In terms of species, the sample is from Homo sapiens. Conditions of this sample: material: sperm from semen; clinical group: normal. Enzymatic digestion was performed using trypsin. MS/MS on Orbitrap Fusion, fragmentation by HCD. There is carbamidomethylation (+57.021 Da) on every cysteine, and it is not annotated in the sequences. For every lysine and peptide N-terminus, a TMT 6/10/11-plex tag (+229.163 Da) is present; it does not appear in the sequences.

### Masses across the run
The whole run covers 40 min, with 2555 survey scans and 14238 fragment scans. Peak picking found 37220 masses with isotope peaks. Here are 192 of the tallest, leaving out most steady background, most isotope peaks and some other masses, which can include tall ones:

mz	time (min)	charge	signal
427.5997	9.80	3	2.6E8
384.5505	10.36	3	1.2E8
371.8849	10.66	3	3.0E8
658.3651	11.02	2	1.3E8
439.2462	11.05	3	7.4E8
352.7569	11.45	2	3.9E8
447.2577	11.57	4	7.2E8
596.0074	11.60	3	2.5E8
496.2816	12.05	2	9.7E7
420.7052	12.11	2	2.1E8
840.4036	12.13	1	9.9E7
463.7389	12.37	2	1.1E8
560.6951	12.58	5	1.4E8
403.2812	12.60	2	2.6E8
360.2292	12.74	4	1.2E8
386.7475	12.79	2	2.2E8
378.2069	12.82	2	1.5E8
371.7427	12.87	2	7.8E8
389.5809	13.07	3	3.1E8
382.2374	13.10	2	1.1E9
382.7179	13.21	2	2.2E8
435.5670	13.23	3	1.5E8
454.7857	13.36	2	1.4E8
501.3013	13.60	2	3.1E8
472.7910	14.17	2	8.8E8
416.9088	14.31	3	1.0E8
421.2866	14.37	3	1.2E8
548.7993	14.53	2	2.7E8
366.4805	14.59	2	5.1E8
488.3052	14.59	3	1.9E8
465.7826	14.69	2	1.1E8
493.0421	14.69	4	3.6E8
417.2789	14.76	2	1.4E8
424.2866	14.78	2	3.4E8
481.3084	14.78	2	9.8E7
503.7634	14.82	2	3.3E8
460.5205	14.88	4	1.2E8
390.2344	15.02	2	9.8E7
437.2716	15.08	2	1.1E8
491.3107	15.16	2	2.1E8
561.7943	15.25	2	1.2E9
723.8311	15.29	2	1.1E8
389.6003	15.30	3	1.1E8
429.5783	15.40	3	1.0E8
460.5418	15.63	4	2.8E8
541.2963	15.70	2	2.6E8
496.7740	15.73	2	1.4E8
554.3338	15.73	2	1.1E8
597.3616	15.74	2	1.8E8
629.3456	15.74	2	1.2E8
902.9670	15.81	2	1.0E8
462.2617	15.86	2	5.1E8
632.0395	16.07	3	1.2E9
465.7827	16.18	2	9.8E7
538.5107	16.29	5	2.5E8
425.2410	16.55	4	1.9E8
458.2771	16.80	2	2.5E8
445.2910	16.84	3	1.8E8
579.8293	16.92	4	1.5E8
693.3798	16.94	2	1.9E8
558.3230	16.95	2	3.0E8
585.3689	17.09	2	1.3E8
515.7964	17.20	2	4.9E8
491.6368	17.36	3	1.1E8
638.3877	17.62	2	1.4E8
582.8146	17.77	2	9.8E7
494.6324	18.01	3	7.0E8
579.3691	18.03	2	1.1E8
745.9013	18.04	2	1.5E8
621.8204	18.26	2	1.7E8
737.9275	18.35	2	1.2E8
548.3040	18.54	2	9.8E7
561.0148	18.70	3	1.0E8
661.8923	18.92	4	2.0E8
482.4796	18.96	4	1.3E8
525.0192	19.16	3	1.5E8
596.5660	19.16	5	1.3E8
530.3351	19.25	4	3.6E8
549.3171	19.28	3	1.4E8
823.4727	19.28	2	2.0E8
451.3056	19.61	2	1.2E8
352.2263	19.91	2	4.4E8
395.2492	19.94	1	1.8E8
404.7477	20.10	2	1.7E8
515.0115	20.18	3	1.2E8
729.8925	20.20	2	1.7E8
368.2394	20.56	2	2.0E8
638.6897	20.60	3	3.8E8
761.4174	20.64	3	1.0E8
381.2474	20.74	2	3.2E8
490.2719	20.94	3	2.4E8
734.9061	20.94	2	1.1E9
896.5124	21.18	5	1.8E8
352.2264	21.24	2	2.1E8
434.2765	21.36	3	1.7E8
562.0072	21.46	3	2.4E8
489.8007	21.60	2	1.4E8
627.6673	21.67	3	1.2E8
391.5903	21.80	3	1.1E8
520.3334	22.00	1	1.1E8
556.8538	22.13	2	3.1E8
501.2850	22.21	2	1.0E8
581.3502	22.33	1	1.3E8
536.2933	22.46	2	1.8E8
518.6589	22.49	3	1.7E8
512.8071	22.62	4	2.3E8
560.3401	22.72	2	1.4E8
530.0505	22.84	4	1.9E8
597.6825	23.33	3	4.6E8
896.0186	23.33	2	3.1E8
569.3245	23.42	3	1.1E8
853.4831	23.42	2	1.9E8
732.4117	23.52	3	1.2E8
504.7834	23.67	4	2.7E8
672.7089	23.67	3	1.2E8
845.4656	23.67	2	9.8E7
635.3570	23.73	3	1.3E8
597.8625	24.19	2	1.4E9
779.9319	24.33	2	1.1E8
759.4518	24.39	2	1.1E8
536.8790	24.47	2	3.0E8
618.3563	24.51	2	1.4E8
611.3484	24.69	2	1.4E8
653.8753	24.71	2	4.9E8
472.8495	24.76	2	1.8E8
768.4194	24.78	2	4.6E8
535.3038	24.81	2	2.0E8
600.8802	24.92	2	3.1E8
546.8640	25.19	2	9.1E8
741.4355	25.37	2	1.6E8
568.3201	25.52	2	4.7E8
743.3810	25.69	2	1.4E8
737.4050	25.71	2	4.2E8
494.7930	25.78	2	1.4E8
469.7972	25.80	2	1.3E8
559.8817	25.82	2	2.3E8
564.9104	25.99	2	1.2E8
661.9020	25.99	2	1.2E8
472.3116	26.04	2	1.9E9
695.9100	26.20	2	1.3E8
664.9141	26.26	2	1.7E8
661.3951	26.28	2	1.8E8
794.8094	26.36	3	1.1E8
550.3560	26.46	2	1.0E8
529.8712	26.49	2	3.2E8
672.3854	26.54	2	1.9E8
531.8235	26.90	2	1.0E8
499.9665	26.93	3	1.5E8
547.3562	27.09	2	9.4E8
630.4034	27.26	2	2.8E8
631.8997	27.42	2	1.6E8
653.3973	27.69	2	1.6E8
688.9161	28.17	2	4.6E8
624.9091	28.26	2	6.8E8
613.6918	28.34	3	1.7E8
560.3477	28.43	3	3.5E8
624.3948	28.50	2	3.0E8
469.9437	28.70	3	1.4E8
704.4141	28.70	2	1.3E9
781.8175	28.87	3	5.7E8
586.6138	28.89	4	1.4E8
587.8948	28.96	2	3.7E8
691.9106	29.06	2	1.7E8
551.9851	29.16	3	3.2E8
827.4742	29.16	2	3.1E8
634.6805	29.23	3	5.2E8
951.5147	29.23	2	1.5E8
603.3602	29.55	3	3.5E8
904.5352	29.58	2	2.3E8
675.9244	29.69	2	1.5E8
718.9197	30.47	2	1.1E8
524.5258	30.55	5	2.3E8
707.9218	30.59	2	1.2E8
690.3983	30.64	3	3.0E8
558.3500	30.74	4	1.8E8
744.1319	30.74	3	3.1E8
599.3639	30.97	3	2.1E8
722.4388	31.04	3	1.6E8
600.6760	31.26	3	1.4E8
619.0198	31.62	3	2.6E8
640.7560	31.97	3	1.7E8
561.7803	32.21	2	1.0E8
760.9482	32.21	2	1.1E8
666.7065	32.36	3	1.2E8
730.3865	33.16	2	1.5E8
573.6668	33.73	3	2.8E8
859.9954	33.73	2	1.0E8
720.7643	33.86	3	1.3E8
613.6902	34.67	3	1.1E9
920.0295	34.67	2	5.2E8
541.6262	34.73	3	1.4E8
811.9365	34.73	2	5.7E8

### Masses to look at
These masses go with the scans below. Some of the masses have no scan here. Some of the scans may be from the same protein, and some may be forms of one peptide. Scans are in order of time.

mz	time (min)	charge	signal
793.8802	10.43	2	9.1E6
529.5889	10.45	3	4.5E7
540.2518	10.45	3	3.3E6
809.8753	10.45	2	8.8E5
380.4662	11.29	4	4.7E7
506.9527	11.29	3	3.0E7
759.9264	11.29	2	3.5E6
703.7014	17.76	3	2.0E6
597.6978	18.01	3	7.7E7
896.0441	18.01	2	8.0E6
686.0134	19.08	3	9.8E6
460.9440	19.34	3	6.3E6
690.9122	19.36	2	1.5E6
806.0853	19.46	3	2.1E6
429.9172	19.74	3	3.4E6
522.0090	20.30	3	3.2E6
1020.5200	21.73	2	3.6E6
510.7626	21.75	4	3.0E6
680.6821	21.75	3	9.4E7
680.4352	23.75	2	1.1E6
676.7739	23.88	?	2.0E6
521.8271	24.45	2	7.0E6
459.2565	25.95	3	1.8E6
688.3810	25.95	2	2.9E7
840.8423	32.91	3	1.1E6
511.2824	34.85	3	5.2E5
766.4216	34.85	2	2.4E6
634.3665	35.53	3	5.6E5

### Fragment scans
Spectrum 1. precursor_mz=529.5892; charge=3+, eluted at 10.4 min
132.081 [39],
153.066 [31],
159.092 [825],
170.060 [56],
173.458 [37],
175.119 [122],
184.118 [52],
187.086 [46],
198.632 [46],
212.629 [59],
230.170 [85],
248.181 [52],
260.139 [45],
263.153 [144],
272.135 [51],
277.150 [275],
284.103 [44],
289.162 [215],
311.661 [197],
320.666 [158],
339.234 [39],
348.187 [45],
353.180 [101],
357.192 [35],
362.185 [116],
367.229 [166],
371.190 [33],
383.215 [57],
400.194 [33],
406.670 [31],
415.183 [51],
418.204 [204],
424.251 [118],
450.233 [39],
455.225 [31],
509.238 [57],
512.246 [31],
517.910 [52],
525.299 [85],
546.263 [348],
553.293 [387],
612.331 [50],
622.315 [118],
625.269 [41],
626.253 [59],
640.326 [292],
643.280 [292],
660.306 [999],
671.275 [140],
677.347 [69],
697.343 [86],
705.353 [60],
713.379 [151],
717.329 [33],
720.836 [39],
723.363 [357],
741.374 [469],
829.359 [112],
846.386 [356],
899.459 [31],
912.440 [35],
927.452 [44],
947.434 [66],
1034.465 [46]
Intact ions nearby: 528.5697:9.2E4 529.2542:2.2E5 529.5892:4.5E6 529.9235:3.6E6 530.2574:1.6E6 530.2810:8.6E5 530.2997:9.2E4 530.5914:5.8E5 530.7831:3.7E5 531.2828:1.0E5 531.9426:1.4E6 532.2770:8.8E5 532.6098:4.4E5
Best match: HGESTWNQENR
Est. probability: 99%
Source protein: Phosphoglycerate mutase 2 (PGAM2, P15259)
Annotation: 175.119 (y1 +R), 289.162 (y2 +N), 418.204 (y3 +E), 546.263 (y4 +Q), 660.306 (y5 +N), 846.386 (y6 +W), 947.434 (y7 +T), 1034.465 (y8 +S), 367.229 (b1 +H), 184.118 (b1++), 424.251 (b2 +G), 212.629 (b2++), 553.293 (b3 +E), 277.150 (b3++), 640.326 (b4 +S), 320.666 (b4++), 741.374 (b5 +T), 371.190 (b5++), 927.452 (b6 +W), 272.135 (y2-NH3), 400.194 (y3-H2O), 643.280 (y5-NH3), 829.359 (y6-NH3), 415.183 (y6-NH3++), 622.315 (b4-H2O), 311.661 (b4-H2O++), 723.363 (b5-H2O), 362.185 (b5-H2O++), 455.225 (b6-H2O++), 512.246 (b7-H2O++), 339.234 (a1), 525.299 (a3), 612.331 (a4), 713.379 (a5), 899.459 (a6), 159.092 (imm. W), 230.170 (tag ion)

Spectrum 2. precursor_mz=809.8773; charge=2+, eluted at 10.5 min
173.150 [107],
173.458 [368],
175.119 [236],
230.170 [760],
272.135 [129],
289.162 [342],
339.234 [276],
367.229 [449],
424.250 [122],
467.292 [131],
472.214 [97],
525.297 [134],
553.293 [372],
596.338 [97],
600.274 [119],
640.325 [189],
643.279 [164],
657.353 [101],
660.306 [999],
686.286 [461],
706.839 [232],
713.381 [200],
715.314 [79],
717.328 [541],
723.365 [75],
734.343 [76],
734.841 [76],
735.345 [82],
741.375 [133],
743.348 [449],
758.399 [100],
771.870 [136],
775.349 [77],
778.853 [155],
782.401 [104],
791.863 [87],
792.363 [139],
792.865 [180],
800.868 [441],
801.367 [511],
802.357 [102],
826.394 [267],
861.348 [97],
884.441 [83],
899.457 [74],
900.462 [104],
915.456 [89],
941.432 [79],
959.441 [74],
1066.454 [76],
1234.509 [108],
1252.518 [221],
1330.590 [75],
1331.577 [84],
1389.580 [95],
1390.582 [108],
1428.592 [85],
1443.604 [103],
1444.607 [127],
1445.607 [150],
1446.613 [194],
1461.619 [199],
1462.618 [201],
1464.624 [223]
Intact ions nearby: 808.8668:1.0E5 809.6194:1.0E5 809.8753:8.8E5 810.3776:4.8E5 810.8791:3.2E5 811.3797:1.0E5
Relative to scan 1, the neutral mass is about 31.99 Da heavier. Shared peaks include scan 1's b1, b2, b3, b4, b5, y1, y2 and y5. Moved by the same mass: that scan's b6 to 959.441, y8 to 1066.454.
Best match: HGESTW(diox)NQENR
Est. probability: 90%
Source protein: Phosphoglycerate mutase 2 (PGAM2, P15259)
Annotation: 175.119 (y1 +R), 289.162 (y2 +N), 660.306 (y5 +NQE), 1066.454 (y8 +STW(diox)), 1252.518 (y10 +GE), 367.229 (b1 +H), 424.250 (b2 +G), 553.293 (b3 +E), 640.325 (b4 +S), 741.375 (b5 +T), 959.441 (b6 +W(diox)), 1330.590 (b9 +NQE), 272.135 (y2-NH3), 643.279 (y5-NH3), 861.348 (y6-NH3), 1234.509 (y10-H2O), 723.365 (b5-H2O), 941.432 (b6-H2O), 339.234 (a1), 525.297 (a3), 713.381 (a5), 800.868 (p-H2O++), 801.367 (p-NH3++), 230.170 (tag ion)

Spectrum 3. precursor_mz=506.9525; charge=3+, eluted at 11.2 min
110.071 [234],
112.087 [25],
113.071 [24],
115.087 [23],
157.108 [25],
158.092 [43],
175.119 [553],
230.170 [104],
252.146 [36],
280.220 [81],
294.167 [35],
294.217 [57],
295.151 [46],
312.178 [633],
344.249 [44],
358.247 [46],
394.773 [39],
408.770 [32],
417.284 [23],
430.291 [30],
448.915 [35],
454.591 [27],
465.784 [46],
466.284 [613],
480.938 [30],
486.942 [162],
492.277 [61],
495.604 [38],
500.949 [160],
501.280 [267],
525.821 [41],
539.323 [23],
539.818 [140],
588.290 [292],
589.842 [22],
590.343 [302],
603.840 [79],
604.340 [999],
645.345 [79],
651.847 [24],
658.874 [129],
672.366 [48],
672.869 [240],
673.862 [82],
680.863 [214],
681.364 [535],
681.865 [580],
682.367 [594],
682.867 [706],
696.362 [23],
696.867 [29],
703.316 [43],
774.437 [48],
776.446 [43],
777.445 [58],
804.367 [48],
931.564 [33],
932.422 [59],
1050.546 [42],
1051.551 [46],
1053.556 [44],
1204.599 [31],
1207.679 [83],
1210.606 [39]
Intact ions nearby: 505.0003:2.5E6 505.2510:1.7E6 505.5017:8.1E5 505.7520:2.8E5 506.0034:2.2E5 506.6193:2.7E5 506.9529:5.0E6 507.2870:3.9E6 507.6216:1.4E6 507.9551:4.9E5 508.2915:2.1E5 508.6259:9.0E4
Best match: KQTDFEHR
Est. probability: 99%
Source protein: ATP-dependent 6-phosphofructokinase, platelet type (PFKP, Q01813)
Annotation: 175.119 (y1 +R), 312.178 (y2 +H), 588.290 (y4 +FE), 703.316 (y5 +D), 804.367 (y6 +T), 932.422 (y7 +Q), 294.217 (b1++ +K), 358.247 (b2++ +Q), 408.770 (b3++ +T), 931.564 (b4 +D), 466.284 (b4++), 539.818 (b5++ +F), 1207.679 (b6 +E), 604.340 (b6++), 672.869 (b7++ +H), 157.108 (y1-H2O), 158.092 (y1-NH3), 294.167 (y2-H2O), 295.151 (y2-NH3), 500.949 (p-H2O+++), 501.280 (p-NH3+++), 110.071 (imm. H), 112.087 (imm. R-NH3), 230.170 (tag ion)

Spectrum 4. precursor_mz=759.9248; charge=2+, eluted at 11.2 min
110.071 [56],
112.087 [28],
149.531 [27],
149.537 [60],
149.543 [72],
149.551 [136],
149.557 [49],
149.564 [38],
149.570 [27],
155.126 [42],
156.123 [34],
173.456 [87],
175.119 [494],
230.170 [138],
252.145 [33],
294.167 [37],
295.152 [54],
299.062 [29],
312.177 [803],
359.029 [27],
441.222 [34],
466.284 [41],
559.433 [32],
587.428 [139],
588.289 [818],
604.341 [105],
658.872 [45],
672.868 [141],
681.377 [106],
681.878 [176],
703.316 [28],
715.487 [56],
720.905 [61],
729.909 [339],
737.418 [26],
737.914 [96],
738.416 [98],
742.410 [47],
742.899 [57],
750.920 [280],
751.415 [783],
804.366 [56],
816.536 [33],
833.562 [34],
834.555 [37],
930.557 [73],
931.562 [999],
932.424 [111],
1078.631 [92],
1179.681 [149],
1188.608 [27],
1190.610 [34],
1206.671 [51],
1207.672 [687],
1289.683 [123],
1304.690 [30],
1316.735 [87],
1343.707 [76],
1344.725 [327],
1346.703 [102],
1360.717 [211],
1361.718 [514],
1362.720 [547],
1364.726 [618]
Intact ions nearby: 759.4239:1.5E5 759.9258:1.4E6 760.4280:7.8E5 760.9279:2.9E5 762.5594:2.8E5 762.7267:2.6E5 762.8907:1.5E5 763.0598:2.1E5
The same neutral mass as scan 3, in a different charge state and at about the same time. Shared peaks include that scan's b6++, b7++, y1, y2, y4, y5, y6 and y7.
Best match: KQTDFEHR
Est. probability: 99%
Source protein: ATP-dependent 6-phosphofructokinase, platelet type (PFKP, Q01813)
Annotation: 175.119 (y1 +R), 312.177 (y2 +H), 441.222 (y3 +E), 588.289 (y4 +F), 703.316 (y5 +D), 804.366 (y6 +T), 932.424 (y7 +Q), 587.428 (b1 +K), 715.487 (b2 +Q), 816.536 (b3 +T), 931.562 (b4 +D), 466.284 (b4++), 1078.631 (b5 +F), 1207.672 (b6 +E), 604.341 (b6++), 1344.725 (b7 +H), 672.868 (b7++), 294.167 (y2-H2O), 295.152 (y2-NH3), 559.433 (a1), 1179.681 (a6), 1316.735 (a7), 750.920 (p-H2O++), 751.415 (p-NH3++), 110.071 (imm. H), 112.087 (imm. R-NH3), 230.170 (tag ion)

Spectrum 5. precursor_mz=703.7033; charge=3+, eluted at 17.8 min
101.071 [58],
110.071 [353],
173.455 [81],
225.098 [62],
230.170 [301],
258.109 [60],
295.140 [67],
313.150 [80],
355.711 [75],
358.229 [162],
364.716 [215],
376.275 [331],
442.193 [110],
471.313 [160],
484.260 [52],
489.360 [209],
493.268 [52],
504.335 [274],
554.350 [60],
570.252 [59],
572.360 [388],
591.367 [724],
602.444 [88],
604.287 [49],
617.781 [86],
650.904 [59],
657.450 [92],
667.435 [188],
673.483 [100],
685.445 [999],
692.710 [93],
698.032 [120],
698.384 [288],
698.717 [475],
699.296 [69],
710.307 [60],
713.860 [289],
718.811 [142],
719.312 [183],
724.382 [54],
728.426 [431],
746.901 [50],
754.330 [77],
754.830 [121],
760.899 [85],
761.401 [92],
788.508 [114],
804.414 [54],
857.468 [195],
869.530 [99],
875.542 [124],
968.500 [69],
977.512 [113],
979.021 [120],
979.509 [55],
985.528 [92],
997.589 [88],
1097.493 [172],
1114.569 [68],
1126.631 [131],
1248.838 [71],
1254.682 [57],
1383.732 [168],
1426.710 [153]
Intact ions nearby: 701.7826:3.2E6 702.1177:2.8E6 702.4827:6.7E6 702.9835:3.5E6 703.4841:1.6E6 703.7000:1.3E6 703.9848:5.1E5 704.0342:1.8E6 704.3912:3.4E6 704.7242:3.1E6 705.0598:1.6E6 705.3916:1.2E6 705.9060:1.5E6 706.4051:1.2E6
Best match: IHEDEEDHSDAILK
Est. probability: 99%
Source protein: Dynein axonemal intermediate chain 4 (DNAI4, Q5VTH9)
Annotation: 376.275 (y1 +K), 489.360 (y2 +L), 602.444 (y3 +I), 673.483 (y4 +A), 788.508 (y5 +D), 875.542 (y6 +S), 724.382 (b4), 1097.493 (b7 +EED), 617.781 (b8++ +H), 718.811 (b10++ +SD), 754.330 (b11++ +A), 698.032 (p-NH3+++), 110.071 (imm. H), 230.170 (tag ion), 719.312 (b10++ iso1), 754.830 (b11++ iso1)

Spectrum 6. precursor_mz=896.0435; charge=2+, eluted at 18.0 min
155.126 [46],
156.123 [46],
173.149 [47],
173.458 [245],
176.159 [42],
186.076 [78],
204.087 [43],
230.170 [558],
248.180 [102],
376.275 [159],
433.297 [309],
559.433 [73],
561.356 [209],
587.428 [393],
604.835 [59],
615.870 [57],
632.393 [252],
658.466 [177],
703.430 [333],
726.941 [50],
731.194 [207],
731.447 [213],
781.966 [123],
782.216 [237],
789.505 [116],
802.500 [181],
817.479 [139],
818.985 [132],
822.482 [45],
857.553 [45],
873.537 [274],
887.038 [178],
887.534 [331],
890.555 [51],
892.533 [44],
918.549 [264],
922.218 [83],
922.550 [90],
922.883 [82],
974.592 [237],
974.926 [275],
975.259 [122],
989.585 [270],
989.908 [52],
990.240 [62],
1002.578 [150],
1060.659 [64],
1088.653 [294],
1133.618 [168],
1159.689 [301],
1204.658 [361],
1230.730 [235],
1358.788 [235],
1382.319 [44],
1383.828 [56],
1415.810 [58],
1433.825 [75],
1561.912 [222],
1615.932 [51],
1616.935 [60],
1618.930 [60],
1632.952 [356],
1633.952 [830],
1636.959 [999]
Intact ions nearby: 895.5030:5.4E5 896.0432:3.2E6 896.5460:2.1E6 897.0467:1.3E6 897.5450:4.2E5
Best match: KAMEAVAAQGK
Est. probability: 99%
Source protein: Phosphoglycerate mutase 2 (PGAM2, P15259) (or a close relative)
Annotation: 376.275 (y1 +K), 433.297 (y2 +G), 561.356 (y3 +Q), 632.393 (y4 +A), 703.430 (y5 +A), 802.500 (y6 +V), 873.537 (y7 +A), 1002.578 (y8 +E), 1133.618 (y9 +M), 1204.658 (y10 +A), 587.428 (b1 +K), 658.466 (b2 +A), 789.505 (b3 +M), 918.549 (b4 +E), 989.585 (b5 +A), 1088.653 (b6 +V), 1159.689 (b7 +A), 1230.730 (b8 +A), 615.870 (b8++), 1358.788 (b9 +Q), 1415.810 (b10 +G), 559.433 (a1), 890.555 (a4), 1060.659 (a6), 887.038 (p-H2O++), 887.534 (p-NH3++), 230.170 (tag ion)

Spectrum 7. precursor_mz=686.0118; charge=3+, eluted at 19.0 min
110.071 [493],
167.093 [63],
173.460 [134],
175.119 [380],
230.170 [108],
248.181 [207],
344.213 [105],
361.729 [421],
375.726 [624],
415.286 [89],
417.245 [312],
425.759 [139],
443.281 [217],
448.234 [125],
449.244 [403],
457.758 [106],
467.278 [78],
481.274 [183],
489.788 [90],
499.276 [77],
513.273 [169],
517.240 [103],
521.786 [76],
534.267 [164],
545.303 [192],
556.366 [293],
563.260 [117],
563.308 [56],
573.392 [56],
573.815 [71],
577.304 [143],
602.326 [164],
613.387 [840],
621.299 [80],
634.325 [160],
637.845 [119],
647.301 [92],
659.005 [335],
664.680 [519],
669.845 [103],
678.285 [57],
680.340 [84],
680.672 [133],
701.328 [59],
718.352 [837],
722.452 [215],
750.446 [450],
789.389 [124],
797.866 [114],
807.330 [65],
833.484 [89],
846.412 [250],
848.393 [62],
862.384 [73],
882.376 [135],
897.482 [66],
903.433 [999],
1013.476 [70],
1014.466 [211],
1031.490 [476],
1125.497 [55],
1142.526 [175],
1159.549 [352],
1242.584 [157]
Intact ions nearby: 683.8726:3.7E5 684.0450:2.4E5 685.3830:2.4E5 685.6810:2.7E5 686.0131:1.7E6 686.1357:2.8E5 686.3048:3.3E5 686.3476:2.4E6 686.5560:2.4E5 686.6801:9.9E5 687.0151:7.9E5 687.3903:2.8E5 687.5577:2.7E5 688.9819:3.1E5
Best match: NVLGHM(ox)QQGGAPSPFDR
Est. probability: 99%
Source protein: ATP-dependent 6-phosphofructokinase, platelet type (PFKP, Q01813)
Annotation: 175.119 (y1 +R), 534.267 (y4 +PFD), 621.299 (y5 +S), 718.352 (y6 +P), 789.389 (y7 +A), 846.412 (y8 +G), 903.433 (y9 +G), 1031.490 (y10 +Q), 1159.549 (y11 +Q), 344.213 (b1 +N), 443.281 (b2 +V), 556.366 (b3 +L), 613.387 (b4 +G), 750.446 (b5 +H), 375.726 (b5++), 897.482 (b6 +M(ox)), 449.244 (b6++), 513.273 (b7++ +Q), 577.304 (b8++ +Q), 634.325 (b10++ +GG), 669.845 (b11++ +A), 517.240 (y4-NH3), 701.328 (y6-NH3), 1013.476 (y10-H2O), 1014.466 (y10-NH3), 1142.526 (y11-NH3), 1242.584 (y12-CH4SO), 848.393 (y16-NH3++), 833.484 (b6-CH4SO), 415.286 (a2), 722.452 (a5), 664.680 (p-CH4SO+++), 680.340 (p-NH3+++), 110.071 (imm. H), 230.170 (tag ion), 680.672 (p-NH3+++ iso1)

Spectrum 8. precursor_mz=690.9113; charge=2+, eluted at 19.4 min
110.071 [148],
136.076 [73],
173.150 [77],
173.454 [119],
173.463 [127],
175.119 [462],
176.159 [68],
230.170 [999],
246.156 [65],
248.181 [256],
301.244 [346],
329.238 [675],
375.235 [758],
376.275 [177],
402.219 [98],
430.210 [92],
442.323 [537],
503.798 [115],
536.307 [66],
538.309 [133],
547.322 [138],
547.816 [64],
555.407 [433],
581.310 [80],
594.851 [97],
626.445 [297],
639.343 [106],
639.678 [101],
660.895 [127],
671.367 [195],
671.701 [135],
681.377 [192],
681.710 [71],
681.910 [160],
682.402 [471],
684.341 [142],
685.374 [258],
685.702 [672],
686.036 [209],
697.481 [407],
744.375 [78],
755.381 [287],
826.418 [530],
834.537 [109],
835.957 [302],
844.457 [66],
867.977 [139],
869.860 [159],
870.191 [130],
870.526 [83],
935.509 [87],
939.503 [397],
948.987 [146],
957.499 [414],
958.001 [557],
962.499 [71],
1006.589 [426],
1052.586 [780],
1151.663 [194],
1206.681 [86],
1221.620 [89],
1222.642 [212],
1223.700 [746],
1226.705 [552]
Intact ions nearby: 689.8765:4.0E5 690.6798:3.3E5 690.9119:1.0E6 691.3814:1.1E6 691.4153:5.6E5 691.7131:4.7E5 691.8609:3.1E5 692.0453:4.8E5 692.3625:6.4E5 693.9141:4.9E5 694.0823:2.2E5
Best match: VLIAAHGN(deam)SLR
Est. probability: 99%
Source protein: Phosphoglycerate mutase 2 (PGAM2, P15259) (or a close relative)
Annotation: 175.119 (y1 +R), 375.235 (y3 +SL), 684.341 (y6 +HGN(deam)), 755.381 (y7 +A), 826.418 (y8 +A), 939.503 (y9 +I), 1052.586 (y10 +L), 329.238 (b1 +V), 442.323 (b2 +L), 555.407 (b3 +I), 626.445 (b4 +A), 697.481 (b5 +A), 834.537 (b6 +H), 1006.589 (b8 +GN(deam)), 503.798 (b8++), 538.309 (b9-H2O++), 594.851 (b10-H2O++), 301.244 (a1), 681.910 (p-H2O++), 682.402 (p-NH3++), 110.071 (imm. H), 230.170 (tag ion)

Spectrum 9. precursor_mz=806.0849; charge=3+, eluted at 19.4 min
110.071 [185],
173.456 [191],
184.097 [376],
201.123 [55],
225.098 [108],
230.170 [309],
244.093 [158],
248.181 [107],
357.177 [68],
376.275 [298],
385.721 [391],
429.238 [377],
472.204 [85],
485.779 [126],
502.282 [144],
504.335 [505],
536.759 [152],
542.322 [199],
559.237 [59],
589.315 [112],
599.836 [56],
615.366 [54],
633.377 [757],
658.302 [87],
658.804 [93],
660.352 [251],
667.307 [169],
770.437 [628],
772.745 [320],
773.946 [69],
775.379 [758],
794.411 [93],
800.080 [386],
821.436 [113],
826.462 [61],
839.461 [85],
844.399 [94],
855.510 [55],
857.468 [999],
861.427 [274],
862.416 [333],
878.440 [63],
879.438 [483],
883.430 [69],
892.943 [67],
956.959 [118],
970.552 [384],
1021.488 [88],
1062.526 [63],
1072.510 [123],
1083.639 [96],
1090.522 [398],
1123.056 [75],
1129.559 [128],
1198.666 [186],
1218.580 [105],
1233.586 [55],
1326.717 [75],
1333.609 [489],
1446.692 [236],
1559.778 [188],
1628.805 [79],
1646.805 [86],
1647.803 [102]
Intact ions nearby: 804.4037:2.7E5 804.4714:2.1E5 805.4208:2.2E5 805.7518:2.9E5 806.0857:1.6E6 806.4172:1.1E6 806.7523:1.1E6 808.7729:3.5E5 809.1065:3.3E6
Best match: none found

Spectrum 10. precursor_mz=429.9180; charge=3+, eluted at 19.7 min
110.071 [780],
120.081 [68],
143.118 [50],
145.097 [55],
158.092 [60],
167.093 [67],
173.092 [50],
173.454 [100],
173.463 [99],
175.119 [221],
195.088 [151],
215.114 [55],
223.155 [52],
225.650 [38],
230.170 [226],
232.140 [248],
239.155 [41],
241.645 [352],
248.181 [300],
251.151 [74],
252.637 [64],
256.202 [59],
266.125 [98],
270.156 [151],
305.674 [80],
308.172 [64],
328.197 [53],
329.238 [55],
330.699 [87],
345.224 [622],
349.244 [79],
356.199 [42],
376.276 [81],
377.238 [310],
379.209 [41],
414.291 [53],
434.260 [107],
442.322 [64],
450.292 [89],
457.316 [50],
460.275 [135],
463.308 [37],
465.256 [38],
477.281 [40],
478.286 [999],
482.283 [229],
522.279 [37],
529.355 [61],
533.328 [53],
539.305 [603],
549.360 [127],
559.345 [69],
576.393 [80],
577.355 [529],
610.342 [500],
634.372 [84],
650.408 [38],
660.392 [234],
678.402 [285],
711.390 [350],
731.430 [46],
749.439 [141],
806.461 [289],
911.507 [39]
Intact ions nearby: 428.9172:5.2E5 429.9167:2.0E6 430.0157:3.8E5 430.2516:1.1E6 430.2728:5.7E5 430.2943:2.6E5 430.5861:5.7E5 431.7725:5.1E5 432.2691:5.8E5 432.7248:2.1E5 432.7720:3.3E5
Best match: FTVTAGHLGR
Est. probability: 99%
Source protein: Zinc finger ZZ-type and EF-hand domain-containing protein 1 (ZZEF1, O43149)
Annotation: 175.119 (y1 +R), 232.140 (y2 +G), 345.224 (y3 +L), 482.283 (y4 +H), 241.645 (y4++), 539.305 (y5 +G), 270.156 (y5++), 610.342 (y6 +A), 305.674 (y6++), 711.390 (y7 +T), 356.199 (y7++), 911.507 (y9 +TV), 377.238 (b1 +F), 478.286 (b2 +T), 577.355 (b3 +V), 678.402 (b4 +T), 749.439 (b5 +A), 806.461 (b6 +G), 158.092 (y1-NH3), 215.114 (y2-NH3), 328.197 (y3-NH3), 465.256 (y4-NH3), 522.279 (y5-NH3), 460.275 (b2-H2O), 559.345 (b3-H2O), 660.392 (b4-H2O), 731.430 (b5-H2O), 349.244 (a1), 450.292 (a2), 549.360 (a3), 650.408 (a4), 145.097 (int TA-CO), 167.093 (int GH-CO), 173.092 (int TA), 195.088 (int GH), 223.155 (int HL-CO), 251.151 (int HL), 266.125 (int AGH), 308.172 (int GHL), 379.209 (int AGHL), 110.071 (imm. H), 120.081 (imm. F), 230.170 (tag ion)

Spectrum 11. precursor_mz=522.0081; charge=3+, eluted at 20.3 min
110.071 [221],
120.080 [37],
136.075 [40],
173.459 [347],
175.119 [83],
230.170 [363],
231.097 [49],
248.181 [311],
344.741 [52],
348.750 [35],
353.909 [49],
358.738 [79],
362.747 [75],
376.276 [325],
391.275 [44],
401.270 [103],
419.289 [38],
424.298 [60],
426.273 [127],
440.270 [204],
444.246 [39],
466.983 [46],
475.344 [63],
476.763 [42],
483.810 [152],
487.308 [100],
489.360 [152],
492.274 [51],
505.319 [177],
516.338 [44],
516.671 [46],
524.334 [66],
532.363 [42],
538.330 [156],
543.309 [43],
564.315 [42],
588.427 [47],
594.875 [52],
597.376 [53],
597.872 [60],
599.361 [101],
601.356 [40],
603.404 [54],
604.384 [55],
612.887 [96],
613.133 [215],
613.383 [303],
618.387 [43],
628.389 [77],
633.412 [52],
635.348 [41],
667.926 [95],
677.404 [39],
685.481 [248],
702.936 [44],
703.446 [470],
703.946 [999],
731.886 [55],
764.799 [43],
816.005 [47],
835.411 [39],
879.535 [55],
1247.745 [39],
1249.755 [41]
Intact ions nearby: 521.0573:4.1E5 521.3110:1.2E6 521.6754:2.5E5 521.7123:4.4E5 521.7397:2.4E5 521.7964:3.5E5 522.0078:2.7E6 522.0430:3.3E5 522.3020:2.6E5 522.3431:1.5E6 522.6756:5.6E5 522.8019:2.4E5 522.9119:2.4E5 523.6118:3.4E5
Best match: EKYPVLK
Est. probability: 99%
Source protein: Zinc finger ZZ-type and EF-hand domain-containing protein 1 (ZZEF1, O43149)
Annotation: 376.276 (y1 +K), 489.360 (y2 +L), 588.427 (y3 +V), 685.481 (y4 +P), 603.404 (y6++ +KY), 358.738 (b2++ +EK), 879.535 (b3 +Y), 440.270 (b3++), 538.330 (b5++ +PV), 594.875 (b6++ +L), 136.075 (imm. Y), 230.170 (tag ion)

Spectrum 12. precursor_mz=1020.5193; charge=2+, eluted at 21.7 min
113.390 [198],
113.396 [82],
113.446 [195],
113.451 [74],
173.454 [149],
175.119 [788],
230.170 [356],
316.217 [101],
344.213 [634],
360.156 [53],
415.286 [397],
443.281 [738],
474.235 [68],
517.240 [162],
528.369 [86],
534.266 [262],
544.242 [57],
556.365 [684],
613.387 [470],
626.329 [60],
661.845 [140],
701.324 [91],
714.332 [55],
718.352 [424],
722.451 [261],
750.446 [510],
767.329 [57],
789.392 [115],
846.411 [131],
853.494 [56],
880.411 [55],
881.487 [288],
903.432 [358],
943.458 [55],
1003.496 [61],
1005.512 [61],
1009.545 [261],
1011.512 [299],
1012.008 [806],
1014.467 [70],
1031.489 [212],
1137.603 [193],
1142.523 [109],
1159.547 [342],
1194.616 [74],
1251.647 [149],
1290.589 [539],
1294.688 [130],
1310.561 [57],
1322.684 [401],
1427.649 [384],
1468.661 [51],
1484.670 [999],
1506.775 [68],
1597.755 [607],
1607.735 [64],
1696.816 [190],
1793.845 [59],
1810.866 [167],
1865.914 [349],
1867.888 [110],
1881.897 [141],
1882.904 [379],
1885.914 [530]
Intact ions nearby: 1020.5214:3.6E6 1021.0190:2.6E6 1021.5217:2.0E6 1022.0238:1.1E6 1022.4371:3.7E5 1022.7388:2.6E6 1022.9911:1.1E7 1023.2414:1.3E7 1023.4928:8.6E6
Compared with scan 7, this peptide measures about 15.99 Da lighter. The peaks in common include that scan's y1, y4, y6, y7, y8, y9, y10 and y11. Moved by the same mass, divided by the ion's charge: scan 7's b6 to 881.487, b10++ to 626.329, b11++ to 661.845.
Best match: NVLGHMQQGGAPSPFDR
Est. probability: 99%
Source protein: ATP-dependent 6-phosphofructokinase, platelet type (PFKP, Q01813)
Annotation: 175.119 (y1 +R), 534.266 (y4 +PFD), 718.352 (y6 +PS), 789.392 (y7 +A), 846.411 (y8 +G), 903.432 (y9 +G), 1031.489 (y10 +Q), 1159.547 (y11 +Q), 1290.589 (y12 +M), 1427.649 (y13 +H), 714.332 (y13++), 1484.670 (y14 +G), 1597.755 (y15 +L), 1696.816 (y16 +V), 344.213 (b1 +N), 443.281 (b2 +V), 556.365 (b3 +L), 613.387 (b4 +G), 750.446 (b5 +H), 881.487 (b6 +M), 1009.545 (b7 +Q), 1137.603 (b8 +Q), 1194.616 (b9 +G), 1251.647 (b10 +G), 626.329 (b10++), 1322.684 (b11 +A), 661.845 (b11++), 1506.775 (b13 +PS), 1865.914 (b16 +PFD), 517.240 (y4-NH3), 701.324 (y6-NH3), 1014.467 (y10-NH3), 1142.523 (y11-NH3), 316.217 (a1), 415.286 (a2), 528.369 (a3), 722.451 (a5), 853.494 (a6), 1294.688 (a11), 1011.512 (p-H2O++), 1012.008 (p-NH3++), 360.156 (int PFD), 544.242 (int PSPFD), 230.170 (tag ion)

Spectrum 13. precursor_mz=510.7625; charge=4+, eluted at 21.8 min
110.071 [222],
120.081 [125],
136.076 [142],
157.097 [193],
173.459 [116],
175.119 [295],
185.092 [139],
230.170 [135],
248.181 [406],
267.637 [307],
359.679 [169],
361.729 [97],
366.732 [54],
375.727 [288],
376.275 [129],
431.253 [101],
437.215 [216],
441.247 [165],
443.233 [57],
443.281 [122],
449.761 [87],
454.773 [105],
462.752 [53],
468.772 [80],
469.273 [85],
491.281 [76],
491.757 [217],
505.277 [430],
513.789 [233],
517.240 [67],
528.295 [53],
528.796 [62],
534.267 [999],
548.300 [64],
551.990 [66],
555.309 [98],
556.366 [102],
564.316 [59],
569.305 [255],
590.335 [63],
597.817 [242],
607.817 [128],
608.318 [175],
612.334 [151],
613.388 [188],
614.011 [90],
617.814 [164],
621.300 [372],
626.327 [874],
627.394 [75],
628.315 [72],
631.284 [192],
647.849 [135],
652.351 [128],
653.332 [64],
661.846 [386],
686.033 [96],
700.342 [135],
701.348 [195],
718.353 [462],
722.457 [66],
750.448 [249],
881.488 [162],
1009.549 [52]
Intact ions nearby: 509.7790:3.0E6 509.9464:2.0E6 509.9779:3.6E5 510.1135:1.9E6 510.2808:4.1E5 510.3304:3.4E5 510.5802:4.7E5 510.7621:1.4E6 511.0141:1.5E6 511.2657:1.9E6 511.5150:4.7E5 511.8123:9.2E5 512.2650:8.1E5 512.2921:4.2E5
Same neutral mass as scan 12, in a different charge state and at about the same time. The peaks in common include scan 12's b5, b6, b7, b10++, b11++, y1, y4 and y6.
Best match: NVLGHMQQGGAPSPFDR
Est. probability: 99%
Source protein: ATP-dependent 6-phosphofructokinase, platelet type (PFKP, Q01813)
Annotation: 175.119 (y1 +R), 437.215 (y3 +FD), 534.267 (y4 +P), 267.637 (y4++), 621.300 (y5 +S), 718.353 (y6 +P), 359.679 (y6++), 443.281 (b2 +NV), 556.366 (b3 +L), 613.388 (b4 +G), 750.448 (b5 +H), 375.727 (b5++), 881.488 (b6 +M), 441.247 (b6++), 1009.549 (b7 +Q), 505.277 (b7++), 569.305 (b8++ +Q), 597.817 (b9++ +G), 626.327 (b10++ +G), 661.846 (b11++ +A), 517.240 (y4-NH3), 700.342 (y6-H2O), 617.814 (b10-NH3++), 653.332 (b11-NH3++), 157.097 (int PS-CO), 185.092 (int PS), 110.071 (imm. H), 120.081 (imm. F), 230.170 (tag ion)

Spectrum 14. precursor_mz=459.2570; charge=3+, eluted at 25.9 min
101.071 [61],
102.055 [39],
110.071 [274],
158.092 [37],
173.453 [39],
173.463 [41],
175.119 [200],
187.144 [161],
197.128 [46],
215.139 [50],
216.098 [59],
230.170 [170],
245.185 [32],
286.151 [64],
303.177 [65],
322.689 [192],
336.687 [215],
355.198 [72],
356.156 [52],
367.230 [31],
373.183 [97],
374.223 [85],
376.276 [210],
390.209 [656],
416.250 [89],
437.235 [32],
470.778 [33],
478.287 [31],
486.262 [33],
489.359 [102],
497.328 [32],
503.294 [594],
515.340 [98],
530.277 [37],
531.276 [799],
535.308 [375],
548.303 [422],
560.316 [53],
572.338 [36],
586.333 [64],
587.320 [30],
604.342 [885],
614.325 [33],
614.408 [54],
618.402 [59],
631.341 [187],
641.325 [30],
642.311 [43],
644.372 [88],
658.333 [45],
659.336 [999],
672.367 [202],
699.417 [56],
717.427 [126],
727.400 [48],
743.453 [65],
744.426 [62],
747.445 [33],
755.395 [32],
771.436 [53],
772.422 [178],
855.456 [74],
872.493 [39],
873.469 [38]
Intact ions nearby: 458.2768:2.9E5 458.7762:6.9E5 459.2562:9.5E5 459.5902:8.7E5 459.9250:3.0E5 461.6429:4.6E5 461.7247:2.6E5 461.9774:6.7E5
Best match: WDQLTLSQR
Est. probability: 99%
Source protein: Metalloproteinase inhibitor 3 (TIMP3, P35625)
Annotation: 175.119 (y1 +R), 303.177 (y2 +Q), 390.209 (y3 +S), 503.294 (y4 +L), 604.342 (y5 +T), 717.427 (y6 +L), 416.250 (b1 +W), 531.276 (b2 +D), 659.336 (b3 +Q), 772.422 (b4 +L), 873.469 (b5 +T), 158.092 (y1-NH3), 286.151 (y2-NH3), 373.183 (y3-NH3), 486.262 (y4-NH3), 586.333 (y5-H2O), 587.320 (y5-NH3), 699.417 (y6-H2O), 641.325 (b3-H2O), 642.311 (b3-NH3), 755.395 (b4-NH3), 855.456 (b5-H2O), 631.341 (a3), 744.426 (a4), 187.144 (int LT-CO), 197.128 (int LT-H2O), 215.139 (int LT), 216.098 (int SQ), 101.071 (imm. Q), 230.170 (tag ion)

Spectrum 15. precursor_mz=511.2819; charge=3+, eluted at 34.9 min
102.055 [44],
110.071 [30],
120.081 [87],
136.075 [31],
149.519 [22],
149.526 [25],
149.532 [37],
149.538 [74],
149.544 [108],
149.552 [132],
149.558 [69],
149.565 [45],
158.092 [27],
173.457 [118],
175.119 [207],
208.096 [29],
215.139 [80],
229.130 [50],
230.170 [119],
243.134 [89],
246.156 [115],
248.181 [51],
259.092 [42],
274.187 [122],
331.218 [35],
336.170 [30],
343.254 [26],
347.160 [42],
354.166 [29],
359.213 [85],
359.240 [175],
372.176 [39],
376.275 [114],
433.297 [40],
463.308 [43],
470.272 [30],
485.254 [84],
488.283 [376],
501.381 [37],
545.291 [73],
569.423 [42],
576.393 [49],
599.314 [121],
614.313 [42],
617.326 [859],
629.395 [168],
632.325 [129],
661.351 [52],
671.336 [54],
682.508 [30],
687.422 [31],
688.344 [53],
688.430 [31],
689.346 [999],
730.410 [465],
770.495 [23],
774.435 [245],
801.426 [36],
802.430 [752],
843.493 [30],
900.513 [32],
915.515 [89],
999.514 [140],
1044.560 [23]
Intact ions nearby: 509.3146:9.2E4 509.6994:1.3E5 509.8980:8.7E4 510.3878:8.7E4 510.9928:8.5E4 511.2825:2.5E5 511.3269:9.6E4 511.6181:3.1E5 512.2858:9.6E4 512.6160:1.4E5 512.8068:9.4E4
Best match: EWSGLLEELAR
Est. probability: 99%
Source protein: ATP-dependent 6-phosphofructokinase, platelet type (PFKP, Q01813)
Annotation: 175.119 (y1 +R), 246.156 (y2 +A), 359.240 (y3 +L), 488.283 (y4 +E), 617.326 (y5 +E), 730.410 (y6 +L), 843.493 (y7 +L), 900.513 (y8 +G), 359.213 (b1 +E), 545.291 (b2 +W), 632.325 (b3 +S), 689.346 (b4 +G), 802.430 (b5 +L), 915.515 (b6 +L), 1044.560 (b7 +E), 158.092 (y1-NH3), 229.130 (y2-NH3), 470.272 (y4-H2O), 599.314 (y5-H2O), 614.313 (b3-H2O), 671.336 (b4-H2O), 331.218 (a1), 661.351 (a4), 774.435 (a5), 215.139 (int LE-CO), 243.134 (int LE), 259.092 (int EE), 354.166 (int LEE-H2O), 372.176 (int LEE), 102.055 (imm. E), 230.170 (tag ion)

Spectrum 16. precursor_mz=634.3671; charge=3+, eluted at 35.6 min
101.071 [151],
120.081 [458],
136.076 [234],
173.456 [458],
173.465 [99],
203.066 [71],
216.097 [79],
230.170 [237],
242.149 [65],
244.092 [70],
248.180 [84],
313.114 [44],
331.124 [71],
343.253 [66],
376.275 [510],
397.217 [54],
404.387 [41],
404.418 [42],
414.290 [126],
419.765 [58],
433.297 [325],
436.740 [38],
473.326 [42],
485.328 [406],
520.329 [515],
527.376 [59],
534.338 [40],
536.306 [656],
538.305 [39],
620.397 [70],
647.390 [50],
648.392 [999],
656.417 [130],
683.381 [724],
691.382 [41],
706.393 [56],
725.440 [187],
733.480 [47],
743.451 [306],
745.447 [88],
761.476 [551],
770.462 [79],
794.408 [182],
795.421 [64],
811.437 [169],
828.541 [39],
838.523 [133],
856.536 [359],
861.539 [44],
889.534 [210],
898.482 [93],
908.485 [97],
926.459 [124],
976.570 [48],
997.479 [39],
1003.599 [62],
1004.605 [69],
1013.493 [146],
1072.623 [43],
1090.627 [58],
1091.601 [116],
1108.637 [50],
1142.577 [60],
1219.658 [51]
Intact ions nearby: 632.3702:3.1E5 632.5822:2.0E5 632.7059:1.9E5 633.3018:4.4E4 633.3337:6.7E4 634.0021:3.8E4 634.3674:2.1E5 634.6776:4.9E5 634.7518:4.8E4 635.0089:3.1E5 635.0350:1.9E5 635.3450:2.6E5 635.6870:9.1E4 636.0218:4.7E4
Best match: AILESLFSQYSGK
Est. probability: 99%
Source protein: Zinc finger ZZ-type and EF-hand domain-containing protein 1 (ZZEF1, O43149)
Annotation: 376.275 (y1 +K), 433.297 (y2 +G), 520.329 (y3 +S), 898.482 (y6 +SQY), 414.290 (b2 +AI), 527.376 (b3 +L), 656.417 (b4 +E), 743.451 (b5 +S), 856.536 (b6 +L), 1003.599 (b7 +F), 1090.627 (b8 +S), 725.440 (b5-H2O), 838.523 (b6-H2O), 1072.623 (b8-H2O), 828.541 (a6), 216.097 (int SQ), 101.071 (imm. Q), 120.081 (imm. F), 136.076 (imm. Y), 230.170 (tag ion), 1004.605 (b7 iso1)
Apparently also in the isolation window: IAAYLQSDQFCK [z=3] - 485.328 (b3), 536.306 (y2), 648.392 (b4), 761.476 (b5), 811.437 (y4), 889.534 (b6), 926.459 (y5), 976.570 (b7), 1013.493 (y6), 1219.658 (b9)

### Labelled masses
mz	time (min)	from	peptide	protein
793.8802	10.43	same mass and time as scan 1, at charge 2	HGESTWNQENR	PGAM2
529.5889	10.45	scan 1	HGESTWNQENR	PGAM2
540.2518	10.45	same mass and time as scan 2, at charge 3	HGESTW(diox)NQENR	PGAM2
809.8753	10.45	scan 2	HGESTW(diox)NQENR	PGAM2
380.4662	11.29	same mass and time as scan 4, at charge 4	KQTDFEHR	PFKP
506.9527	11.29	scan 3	KQTDFEHR	PFKP
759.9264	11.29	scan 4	KQTDFEHR	PFKP
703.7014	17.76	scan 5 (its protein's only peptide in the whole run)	IHEDEEDHSDAILK	DNAI4 (rests on one peptide)
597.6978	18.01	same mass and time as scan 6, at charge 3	KAMEAVAAQGK	PGAM2 (or a close relative)
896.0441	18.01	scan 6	KAMEAVAAQGK	PGAM2 (or a close relative)
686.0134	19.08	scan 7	NVLGHM(ox)QQGGAPSPFDR	PFKP
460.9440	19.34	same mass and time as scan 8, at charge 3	VLIAAHGN(deam)SLR	PGAM2 (or a close relative)
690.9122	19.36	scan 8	VLIAAHGN(deam)SLR	PGAM2 (or a close relative)
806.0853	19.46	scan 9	unlabelled	-
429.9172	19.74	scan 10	FTVTAGHLGR	ZZEF1
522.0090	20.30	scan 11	EKYPVLK	ZZEF1
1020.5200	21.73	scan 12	NVLGHMQQGGAPSPFDR	PFKP
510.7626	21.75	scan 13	NVLGHMQQGGAPSPFDR	PFKP
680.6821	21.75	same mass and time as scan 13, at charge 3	NVLGHMQQGGAPSPFDR	PFKP
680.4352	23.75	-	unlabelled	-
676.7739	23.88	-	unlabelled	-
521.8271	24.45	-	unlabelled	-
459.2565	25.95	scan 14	WDQLTLSQR	TIMP3
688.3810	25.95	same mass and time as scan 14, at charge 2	WDQLTLSQR	TIMP3
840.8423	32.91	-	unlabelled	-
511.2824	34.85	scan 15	EWSGLLEELAR	PFKP
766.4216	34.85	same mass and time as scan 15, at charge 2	EWSGLLEELAR	PFKP
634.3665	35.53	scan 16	AILESLFSQYSGK	ZZEF1

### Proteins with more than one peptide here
- Scans 1, 2, 6 and 8: 3 peptides of Phosphoglycerate mutase 2 (PGAM2, P15259). These scans cover residues 11-21, 181-191 and 241-251 of its 253 residues. 2 of the peptides could also come from a close relative.
- Scans 3, 4, 7, 12, 13 and 15: 3 peptides of ATP-dependent 6-phosphofructokinase, platelet type (PFKP, Q01813). These scans cover residues 140-150, 667-683 and 737-744 of its 784 residues.
- Scans 10, 11 and 16: 3 peptides of Zinc finger ZZ-type and EF-hand domain-containing protein 1 (ZZEF1, O43149). These scans cover residues 1007-1019, 1552-1558 and 2792-2801 of its 2961 residues.